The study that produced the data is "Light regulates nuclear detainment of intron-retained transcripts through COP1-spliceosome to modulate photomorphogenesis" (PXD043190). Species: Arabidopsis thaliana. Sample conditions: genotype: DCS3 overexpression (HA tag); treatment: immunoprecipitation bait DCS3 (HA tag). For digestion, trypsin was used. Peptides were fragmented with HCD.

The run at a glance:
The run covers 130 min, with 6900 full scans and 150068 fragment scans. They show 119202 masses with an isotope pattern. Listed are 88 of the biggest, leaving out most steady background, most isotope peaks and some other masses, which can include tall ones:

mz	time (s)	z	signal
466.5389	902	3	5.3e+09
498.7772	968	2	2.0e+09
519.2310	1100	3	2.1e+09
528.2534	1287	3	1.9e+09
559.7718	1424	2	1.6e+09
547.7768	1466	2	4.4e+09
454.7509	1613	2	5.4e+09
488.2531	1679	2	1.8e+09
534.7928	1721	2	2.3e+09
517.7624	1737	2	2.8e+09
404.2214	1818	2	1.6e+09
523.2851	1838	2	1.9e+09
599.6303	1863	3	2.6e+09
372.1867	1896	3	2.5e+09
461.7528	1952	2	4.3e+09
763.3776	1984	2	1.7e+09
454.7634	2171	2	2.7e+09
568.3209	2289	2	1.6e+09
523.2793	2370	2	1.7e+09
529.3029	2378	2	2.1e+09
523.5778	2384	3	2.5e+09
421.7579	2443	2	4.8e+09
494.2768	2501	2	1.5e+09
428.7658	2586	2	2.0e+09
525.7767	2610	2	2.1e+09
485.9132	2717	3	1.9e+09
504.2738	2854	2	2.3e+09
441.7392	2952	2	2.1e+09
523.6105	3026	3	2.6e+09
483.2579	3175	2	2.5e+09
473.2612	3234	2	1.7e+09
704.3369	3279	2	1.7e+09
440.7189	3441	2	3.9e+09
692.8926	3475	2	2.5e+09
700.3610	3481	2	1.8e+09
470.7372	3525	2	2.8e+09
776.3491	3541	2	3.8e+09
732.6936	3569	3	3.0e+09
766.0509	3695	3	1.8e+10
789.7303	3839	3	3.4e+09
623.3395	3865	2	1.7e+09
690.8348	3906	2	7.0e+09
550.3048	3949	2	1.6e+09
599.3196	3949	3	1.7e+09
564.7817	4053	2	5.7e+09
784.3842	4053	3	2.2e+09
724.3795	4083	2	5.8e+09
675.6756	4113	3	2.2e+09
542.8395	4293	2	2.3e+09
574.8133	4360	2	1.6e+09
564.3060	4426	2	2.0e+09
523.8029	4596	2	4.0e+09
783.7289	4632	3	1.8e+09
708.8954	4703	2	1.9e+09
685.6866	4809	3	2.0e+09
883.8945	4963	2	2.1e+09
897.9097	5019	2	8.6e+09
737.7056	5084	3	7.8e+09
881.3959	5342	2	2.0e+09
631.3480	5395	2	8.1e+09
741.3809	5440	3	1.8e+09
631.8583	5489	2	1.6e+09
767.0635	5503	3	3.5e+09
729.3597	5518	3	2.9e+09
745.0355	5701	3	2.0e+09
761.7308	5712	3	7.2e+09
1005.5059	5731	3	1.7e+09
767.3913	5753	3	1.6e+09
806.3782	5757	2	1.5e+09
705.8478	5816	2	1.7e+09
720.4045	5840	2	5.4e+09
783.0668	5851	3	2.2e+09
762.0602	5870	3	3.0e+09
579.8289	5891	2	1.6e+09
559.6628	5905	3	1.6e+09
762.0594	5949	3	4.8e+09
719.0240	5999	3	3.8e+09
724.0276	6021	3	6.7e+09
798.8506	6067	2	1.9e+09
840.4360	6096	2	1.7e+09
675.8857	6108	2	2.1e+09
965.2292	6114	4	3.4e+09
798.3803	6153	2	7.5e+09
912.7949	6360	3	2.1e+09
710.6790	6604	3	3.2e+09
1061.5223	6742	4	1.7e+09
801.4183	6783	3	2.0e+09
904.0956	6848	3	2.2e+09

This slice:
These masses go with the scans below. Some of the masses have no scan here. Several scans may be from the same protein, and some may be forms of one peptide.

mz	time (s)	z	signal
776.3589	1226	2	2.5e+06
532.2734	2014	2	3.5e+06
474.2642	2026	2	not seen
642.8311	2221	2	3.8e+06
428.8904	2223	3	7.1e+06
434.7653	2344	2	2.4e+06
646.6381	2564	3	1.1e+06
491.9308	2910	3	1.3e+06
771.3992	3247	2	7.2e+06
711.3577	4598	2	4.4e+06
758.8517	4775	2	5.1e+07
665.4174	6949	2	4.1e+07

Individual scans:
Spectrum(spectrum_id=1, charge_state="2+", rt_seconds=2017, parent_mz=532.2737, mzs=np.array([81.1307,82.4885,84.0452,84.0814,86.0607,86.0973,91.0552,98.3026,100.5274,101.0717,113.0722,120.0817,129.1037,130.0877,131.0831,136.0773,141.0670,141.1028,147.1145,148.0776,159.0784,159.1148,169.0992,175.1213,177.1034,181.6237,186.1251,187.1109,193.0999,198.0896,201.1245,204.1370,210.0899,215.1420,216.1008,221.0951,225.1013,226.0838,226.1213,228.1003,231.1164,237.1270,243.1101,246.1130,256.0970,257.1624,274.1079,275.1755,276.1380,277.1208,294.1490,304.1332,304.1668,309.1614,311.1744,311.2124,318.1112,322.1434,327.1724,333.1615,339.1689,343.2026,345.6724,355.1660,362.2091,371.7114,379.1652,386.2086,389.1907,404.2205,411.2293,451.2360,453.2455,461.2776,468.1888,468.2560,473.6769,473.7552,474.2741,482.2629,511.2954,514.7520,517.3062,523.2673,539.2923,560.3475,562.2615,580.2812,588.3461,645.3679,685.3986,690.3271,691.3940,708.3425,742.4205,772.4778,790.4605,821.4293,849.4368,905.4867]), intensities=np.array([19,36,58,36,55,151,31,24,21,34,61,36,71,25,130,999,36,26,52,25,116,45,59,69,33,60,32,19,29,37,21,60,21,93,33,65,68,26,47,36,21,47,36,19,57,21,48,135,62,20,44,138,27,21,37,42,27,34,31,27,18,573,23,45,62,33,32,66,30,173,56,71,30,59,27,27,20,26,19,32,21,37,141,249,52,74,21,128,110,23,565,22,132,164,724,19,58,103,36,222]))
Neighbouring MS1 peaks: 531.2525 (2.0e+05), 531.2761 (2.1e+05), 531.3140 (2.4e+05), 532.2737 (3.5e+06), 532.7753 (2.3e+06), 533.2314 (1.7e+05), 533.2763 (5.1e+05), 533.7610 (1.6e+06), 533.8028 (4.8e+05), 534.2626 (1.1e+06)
Putative peptide: GTYGPAIEAGK
ID confidence: high, 99%
Close rivals: n/a
Protein: Uncharacterized protein T8L23.23 (T8L23.23, Q9FVS7)
Fragment matches: Imm-E-18 (84.05), Imm-K-17 (84.08), Imm-L/I (86.10), y1-18 (129.10), y1-17 (130.09), a2 (131.08), Imm-Y (136.08), b2-18 (141.07), internal-PA-28 (141.10), y1 (147.11), b2 (159.08), internal-PA (169.10), y2-18 (186.13), y2-17 (187.11), internal-YG-28 (193.10), y2 (204.14), internal-YG (221.10), internal-GPA (226.12), y3-18 (257.16), y3 (275.18), a3 (294.15), b3-18 (304.13), b3 (322.14), y7^2 (343.20), y8^2 (371.71), b4 (379.17), y4-18 (386.21), internal-YGPA (389.19), y4 (404.22), internal-PAIE (411.23), y9^2 (453.25), y5 (517.31), internal-PAIEAG (539.29), y6 (588.35), y7 (685.40), y8 (742.42), y9 (905.49)

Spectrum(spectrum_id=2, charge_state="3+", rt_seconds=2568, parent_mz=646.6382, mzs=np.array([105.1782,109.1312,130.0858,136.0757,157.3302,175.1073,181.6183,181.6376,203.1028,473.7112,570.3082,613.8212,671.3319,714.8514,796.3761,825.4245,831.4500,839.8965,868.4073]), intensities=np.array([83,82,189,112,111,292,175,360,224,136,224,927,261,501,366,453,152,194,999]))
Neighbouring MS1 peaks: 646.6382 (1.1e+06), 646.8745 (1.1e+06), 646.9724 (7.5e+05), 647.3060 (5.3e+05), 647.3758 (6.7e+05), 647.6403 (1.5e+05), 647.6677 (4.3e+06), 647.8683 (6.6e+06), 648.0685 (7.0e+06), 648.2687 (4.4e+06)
Putative peptide: TTGSYSDSPVTPGMPERR
ID confidence: fairly high, 90%
Close rivals: n/a
Protein: hypothetical protein (AT9943_LOCUS2574, A0A7G2DWY6)
Fragment matches: Imm-Y (136.08), a2 (175.11), b2 (203.10), y10^2 (570.31), y11^2 (613.82), y12^2 (671.33), y13^2 (714.85), y14^2 (796.38), y15^2 (839.90), y16^2 (868.41)

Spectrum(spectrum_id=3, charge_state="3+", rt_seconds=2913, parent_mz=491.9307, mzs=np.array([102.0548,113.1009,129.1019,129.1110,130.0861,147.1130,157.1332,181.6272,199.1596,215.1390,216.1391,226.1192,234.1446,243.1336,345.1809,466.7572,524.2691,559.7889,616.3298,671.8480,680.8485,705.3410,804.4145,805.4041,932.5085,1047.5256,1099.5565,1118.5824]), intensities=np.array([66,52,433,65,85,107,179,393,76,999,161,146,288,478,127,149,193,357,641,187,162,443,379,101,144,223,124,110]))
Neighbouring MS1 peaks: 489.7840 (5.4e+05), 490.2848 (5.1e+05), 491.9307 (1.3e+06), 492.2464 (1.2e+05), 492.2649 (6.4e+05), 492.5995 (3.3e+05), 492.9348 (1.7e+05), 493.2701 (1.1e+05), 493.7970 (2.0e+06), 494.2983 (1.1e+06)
Putative peptide: LELADKVNVEESK
ID confidence: high, 99%
Close rivals: n/a
Protein: Co-chaperone protein p23-1 (P23-1, Q8L7U4)
Fragment matches: Imm-E (102.05), y1-18 (129.10), y1-17 (130.09), y1 (147.11), a2 (215.14), y2 (234.14), b2 (243.13), y3-18 (345.18), y8^2 (466.76), y9^2 (524.27), y10^2 (559.79), y11^2 (616.33), y12-18^2 (671.85), y12^2 (680.85), y6 (705.34), y7 (804.41), y8 (932.51), y9 (1047.53), y10 (1118.58)

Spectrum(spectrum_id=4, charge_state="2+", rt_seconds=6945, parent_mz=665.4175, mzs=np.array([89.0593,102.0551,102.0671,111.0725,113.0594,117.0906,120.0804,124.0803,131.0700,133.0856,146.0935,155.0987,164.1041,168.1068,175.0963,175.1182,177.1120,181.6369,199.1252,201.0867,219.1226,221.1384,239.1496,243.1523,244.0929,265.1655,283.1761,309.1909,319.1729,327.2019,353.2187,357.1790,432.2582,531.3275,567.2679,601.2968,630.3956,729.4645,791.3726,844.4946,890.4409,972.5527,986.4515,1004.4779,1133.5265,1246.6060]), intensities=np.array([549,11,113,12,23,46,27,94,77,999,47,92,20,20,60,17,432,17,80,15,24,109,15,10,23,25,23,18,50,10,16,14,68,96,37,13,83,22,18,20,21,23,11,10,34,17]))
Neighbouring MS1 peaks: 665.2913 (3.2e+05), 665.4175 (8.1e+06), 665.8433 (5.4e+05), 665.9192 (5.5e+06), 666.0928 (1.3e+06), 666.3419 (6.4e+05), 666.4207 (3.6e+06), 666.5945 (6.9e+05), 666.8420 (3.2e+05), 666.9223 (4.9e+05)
Putative peptide: unidentified

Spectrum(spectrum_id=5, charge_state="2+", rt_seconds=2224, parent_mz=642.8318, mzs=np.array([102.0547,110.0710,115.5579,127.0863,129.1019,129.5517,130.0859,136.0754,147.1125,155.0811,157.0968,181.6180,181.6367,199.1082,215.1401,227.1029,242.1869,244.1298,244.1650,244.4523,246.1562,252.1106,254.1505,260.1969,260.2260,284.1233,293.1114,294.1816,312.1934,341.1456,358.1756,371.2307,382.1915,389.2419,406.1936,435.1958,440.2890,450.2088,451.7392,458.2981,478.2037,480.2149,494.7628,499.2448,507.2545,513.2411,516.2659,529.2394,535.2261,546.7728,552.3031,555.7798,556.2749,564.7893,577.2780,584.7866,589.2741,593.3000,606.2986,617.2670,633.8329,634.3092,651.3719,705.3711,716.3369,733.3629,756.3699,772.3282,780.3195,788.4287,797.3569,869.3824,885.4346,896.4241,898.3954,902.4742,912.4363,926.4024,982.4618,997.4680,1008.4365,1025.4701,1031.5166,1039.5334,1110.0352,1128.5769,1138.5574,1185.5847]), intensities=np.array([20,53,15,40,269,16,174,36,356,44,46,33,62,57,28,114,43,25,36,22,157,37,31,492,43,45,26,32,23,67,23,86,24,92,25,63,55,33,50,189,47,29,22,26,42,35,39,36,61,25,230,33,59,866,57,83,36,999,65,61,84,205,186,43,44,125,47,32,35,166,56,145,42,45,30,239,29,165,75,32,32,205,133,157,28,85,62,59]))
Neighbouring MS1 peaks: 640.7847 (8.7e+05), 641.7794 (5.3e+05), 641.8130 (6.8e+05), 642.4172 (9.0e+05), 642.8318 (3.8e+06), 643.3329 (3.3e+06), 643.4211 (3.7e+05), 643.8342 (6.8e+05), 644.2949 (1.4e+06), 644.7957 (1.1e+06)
Putative peptide: VGPENHVYELK
ID confidence: high, 99%
Close rivals: n/a
Protein: Co-chaperone protein p23-1 (P23-1, Q8L7U4)
Fragment matches: Imm-E (102.05), Imm-H (110.07), internal-GP-28 (127.09), a2 (129.10), y1-17 (130.09), Imm-Y (136.08), y1 (147.11), internal-GP (155.08), b2 (157.10), internal-PE-28 (199.11), internal-PE (227.10), y2-18 (242.19), internal-NH (252.11), b3 (254.15), y2 (260.20), internal-GPE (284.12), internal-YE (293.11), internal-PEN (341.15), b7-18^2 (358.18), y3-18 (371.23), y3 (389.24), y7^2 (451.74), internal-PENH (478.20), b5-17 (480.21), y8-18^2 (507.25), b9^2 (513.24), y8^2 (516.27), internal-HVYE (529.24), y4 (552.30), y9-18^2 (555.78), y9-17^2 (556.27), y9^2 (564.79), internal-PENHV (577.28), y10-17^2 (584.79), y10^2 (593.30), b6-17 (617.27), p-18^2 (633.83), p-17^2 (634.31), y5 (651.37), a7 (705.37), b7-17 (716.34), b7 (733.36), y6 (788.43), y7-17 (885.43), b8 (896.42), y7 (902.47), a9 (997.47), b9-17 (1008.44), b9 (1025.47), y8 (1031.52), y9 (1128.58), b10 (1138.56), y10 (1185.58)

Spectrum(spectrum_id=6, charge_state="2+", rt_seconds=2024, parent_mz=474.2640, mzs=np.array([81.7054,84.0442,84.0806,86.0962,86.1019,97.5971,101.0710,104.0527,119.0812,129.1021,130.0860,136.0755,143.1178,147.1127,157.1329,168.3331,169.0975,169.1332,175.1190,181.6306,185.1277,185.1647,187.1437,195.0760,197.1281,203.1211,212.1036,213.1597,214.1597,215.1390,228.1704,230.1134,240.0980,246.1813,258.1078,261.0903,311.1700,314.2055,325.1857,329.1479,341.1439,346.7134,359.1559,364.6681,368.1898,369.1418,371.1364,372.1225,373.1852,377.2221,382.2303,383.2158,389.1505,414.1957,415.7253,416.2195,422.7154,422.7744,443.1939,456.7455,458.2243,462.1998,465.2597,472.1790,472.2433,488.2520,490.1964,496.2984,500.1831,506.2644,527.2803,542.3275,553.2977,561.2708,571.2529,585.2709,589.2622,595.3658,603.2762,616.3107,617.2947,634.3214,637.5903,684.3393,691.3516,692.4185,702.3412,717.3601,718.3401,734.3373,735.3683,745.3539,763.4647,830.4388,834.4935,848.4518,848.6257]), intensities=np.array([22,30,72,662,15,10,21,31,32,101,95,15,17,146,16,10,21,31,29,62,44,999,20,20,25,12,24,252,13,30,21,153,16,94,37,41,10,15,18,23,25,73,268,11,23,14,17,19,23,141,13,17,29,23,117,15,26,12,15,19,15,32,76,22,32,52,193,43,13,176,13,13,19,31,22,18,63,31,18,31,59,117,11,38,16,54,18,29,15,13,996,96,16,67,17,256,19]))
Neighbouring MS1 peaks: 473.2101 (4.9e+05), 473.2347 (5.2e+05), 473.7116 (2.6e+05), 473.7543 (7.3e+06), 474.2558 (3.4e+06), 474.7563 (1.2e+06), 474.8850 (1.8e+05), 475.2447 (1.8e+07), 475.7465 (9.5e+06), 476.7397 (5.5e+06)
Putative peptide: unknown

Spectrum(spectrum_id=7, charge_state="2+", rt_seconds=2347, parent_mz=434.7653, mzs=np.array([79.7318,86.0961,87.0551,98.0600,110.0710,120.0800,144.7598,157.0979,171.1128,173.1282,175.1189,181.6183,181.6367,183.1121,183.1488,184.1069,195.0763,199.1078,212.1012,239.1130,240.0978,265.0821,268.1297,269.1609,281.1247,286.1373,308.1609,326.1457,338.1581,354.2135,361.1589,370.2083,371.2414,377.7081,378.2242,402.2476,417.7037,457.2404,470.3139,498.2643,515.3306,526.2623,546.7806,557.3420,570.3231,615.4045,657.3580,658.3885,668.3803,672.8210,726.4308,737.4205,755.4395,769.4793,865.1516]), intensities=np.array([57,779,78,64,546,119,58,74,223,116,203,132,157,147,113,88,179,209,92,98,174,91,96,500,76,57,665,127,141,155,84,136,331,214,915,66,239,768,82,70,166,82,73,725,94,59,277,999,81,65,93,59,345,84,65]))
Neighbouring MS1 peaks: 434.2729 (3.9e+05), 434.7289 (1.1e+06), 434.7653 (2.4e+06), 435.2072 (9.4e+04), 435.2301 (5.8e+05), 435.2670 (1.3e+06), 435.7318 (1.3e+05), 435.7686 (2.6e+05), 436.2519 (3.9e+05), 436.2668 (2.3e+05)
Putative peptide: IPTSVPVR
ID confidence: high, 98%
Close rivals: n/a
Protein: Rhodanese-like domain-containing protein 15, chloroplastic (STR15, Q38853)
Fragment matches: Imm-L/I (86.10), y1 (175.12), a2 (183.15), internal-PTS-18 (268.13), internal-PTS (286.14), y3-17 (354.21), y3 (371.24), y7^2 (378.22), y4 (470.31), y5 (557.34), y6 (658.39), y7-18 (737.42), y7 (755.44)

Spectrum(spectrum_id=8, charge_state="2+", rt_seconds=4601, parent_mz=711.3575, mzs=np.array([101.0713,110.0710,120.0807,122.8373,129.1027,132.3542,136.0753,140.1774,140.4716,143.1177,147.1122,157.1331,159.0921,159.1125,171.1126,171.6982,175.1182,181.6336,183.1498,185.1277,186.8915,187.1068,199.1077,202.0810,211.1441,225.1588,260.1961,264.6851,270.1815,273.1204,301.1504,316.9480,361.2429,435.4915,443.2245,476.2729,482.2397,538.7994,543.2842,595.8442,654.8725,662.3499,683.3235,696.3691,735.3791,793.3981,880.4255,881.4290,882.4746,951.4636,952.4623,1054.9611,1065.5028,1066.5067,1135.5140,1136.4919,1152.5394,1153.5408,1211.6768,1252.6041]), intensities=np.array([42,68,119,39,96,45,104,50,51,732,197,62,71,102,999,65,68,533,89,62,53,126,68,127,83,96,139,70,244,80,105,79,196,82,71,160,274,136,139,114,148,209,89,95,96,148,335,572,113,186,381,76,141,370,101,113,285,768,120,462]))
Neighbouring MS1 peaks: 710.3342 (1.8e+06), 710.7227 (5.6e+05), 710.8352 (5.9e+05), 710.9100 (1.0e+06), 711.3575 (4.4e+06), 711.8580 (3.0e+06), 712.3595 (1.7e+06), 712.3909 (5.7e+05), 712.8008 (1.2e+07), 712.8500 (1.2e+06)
Putative peptide: AVVSNASMWDTLK
ID confidence: high, 99%
Close rivals: n/a
Protein: Uncharacterized protein T8L23.23 (T8L23.23, Q9FVS7)
Fragment matches: y1-18 (129.10), a2 (143.12), y1 (147.11), Imm-W (159.09), b2 (171.11), y2 (260.20), b3 (270.18), internal-SNA (273.12), internal-VSN (301.15), y3 (361.24), y4 (476.27), y5 (662.35), y6 (793.40), y7 (880.43), y8 (951.46), y9 (1065.50), y10-17 (1135.51), y10 (1152.54)

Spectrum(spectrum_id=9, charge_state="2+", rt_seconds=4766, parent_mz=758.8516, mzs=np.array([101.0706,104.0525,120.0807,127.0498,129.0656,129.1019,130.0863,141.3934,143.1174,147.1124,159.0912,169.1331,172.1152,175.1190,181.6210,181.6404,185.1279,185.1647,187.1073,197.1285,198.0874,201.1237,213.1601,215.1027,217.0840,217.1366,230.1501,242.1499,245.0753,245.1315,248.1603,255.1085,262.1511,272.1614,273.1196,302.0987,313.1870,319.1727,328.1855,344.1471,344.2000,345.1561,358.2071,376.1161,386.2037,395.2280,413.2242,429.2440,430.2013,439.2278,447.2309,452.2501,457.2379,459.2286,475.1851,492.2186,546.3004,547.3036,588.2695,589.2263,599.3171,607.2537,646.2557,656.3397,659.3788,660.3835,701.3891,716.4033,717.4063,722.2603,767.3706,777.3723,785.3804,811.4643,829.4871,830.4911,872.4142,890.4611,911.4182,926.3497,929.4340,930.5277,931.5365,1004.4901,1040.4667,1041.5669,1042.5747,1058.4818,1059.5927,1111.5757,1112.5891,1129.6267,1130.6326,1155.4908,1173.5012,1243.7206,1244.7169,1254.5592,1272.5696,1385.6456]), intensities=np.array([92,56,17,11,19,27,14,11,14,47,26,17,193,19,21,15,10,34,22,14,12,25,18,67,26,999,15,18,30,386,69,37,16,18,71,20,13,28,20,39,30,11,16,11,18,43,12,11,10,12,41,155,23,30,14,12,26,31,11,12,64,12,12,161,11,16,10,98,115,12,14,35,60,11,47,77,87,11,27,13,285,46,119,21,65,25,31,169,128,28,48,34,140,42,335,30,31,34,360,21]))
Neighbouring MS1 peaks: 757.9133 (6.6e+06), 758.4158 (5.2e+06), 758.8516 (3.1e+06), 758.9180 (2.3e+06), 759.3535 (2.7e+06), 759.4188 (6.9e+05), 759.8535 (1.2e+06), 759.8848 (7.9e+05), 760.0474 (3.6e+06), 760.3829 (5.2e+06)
Putative peptide: MIVDEGSEGFGFTK
ID confidence: high, 99%
Close rivals: n/a
Protein: hypothetical protein (AN1_LOCUS6189, A0A654EN28)
Fragment matches: Imm-M (104.05), Imm-F (120.08), y1-18 (129.10), y1-17 (130.09), y1 (147.11), internal-IV-28 (185.16), internal-VD-28 (187.11), internal-IV (213.16), internal-VD (215.10), a2 (217.14), y2-18 (230.15), internal-DE (245.08), b2 (245.13), y2 (248.16), internal-DEG (302.10), internal-IVD (328.19), internal-VDE (344.15), b3 (344.20), y3 (395.23), y4 (452.25), b4 (459.23), b5 (588.27), y5 (599.32), y6 (656.34), y7-18 (767.37), y7 (785.38), y8 (872.41), y9-18 (911.42), y9 (929.43), y10-18 (1040.47), y10 (1058.48), y11-18 (1155.49), y11 (1173.50), y12-18 (1254.56), y12 (1272.57), y13 (1385.65)

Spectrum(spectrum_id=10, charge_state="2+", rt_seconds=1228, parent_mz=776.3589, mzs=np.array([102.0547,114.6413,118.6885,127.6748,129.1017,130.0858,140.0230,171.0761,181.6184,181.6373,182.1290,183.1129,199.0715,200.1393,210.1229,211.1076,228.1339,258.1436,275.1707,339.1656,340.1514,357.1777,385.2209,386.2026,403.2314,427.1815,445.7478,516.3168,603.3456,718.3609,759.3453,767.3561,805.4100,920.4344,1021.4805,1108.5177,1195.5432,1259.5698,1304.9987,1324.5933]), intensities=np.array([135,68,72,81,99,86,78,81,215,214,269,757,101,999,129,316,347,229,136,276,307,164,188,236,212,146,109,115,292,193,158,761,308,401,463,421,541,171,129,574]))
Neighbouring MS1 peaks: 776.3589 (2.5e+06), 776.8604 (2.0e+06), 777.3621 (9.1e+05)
Putative peptide: QVESSTDSDSLQQK
ID confidence: high, 99%
Close rivals: n/a
Protein: hypothetical protein (AT9943_LOCUS8460, A0A7G2EEB1)
Fragment matches: Imm-E (102.05), y1-18 (129.10), y1-17 (130.09), a2 (200.14), b2-18 (210.12), b2-17 (211.11), b2 (228.13), y2-17 (258.14), y2 (275.17), b3-18 (339.17), b3-17 (340.15), b3 (357.18), y3-18 (385.22), y3-17 (386.20), y3 (403.23), b4-17 (427.18), y4 (516.32), y5 (603.35), y6 (718.36), p-18^2 (767.36), y7 (805.41), y8 (920.43), y9 (1021.48), y10 (1108.52), y11 (1195.54), y12 (1324.59)

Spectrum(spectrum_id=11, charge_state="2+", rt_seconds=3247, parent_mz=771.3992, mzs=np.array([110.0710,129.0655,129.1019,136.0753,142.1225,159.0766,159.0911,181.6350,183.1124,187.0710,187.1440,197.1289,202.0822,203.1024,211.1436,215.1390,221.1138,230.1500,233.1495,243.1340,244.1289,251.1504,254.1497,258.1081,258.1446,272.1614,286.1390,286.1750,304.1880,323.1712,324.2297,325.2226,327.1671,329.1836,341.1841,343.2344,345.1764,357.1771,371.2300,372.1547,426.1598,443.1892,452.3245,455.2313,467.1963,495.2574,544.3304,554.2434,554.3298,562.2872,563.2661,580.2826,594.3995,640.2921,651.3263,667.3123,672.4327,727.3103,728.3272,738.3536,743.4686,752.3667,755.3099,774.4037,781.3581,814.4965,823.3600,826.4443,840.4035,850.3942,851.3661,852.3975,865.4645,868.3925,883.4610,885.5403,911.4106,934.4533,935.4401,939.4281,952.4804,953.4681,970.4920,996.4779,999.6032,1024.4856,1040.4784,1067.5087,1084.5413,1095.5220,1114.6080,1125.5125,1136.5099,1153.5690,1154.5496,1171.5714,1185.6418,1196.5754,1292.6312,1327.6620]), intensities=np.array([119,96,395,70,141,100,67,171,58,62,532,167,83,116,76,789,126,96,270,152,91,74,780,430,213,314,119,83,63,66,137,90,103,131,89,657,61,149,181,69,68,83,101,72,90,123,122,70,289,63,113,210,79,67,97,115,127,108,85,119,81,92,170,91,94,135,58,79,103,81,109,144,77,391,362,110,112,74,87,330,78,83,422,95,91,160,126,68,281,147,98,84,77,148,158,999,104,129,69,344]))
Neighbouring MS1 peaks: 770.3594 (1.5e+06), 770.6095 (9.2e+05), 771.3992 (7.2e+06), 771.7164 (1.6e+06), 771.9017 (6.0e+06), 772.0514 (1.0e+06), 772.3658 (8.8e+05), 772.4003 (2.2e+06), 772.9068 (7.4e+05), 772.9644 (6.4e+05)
Putative peptide: ITGVSNSGGSQHLATL
ID confidence: high, 99%
Close rivals: n/a
Protein: Protein transport protein SEC13 homolog A (SEC13A, Q9SRI1)
Fragment matches: Imm-H (110.07), internal-TG (159.08), a2 (187.14), b2-18 (197.13), internal-SN (202.08), b2 (215.14), y2 (233.15), internal-GVS (244.13), internal-HL (251.15), b3-18 (254.15), internal-TGV (258.14), b3 (272.16), y3-18 (286.18), y3 (304.19), a4 (343.23), internal-TGVS (345.18), b4 (371.23), y5 (554.33), b12^2 (563.27), y8 (826.44), y9-18 (865.46), y9 (883.46), y10-18 (952.48), y10-17 (953.47), y10 (970.49), y11-17 (1067.51), y11 (1084.54), b12 (1125.51), y12-18 (1153.57), y12-17 (1154.55), y12 (1171.57), b14-17 (1292.63), y14 (1327.66)

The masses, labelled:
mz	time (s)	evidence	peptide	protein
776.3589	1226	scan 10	QVESSTDSDSLQQK	hypothetical protein (A0A7G2EEB1)
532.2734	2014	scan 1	GTYGPAIEAGK	T8L23.23
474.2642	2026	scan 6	no label	-
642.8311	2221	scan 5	VGPENHVYELK	P23-1
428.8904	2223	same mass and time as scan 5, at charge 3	VGPENHVYELK	P23-1
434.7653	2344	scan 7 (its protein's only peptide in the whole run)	IPTSVPVR	STR15 (rests on one peptide)
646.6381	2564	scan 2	TTGSYSDSPVTPGMPERR	hypothetical protein (A0A7G2DWY6)
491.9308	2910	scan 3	LELADKVNVEESK	P23-1
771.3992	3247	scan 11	ITGVSNSGGSQHLATL	SEC13A
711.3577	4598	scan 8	AVVSNASMWDTLK	T8L23.23
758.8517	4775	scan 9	MIVDEGSEGFGFTK	hypothetical protein (A0A654EN28)
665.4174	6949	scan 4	no label	-

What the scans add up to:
- Scans 1 and 8: 2 peptides of Uncharacterized protein T8L23.23 (T8L23.23, Q9FVS7). These scans cover residues 349-361 and 513-523 of its 578 residues.
- Scans 3 and 5: 2 peptides of Co-chaperone protein p23-1 (P23-1, Q8L7U4). These scans cover residues 44-67 of its 241 residues.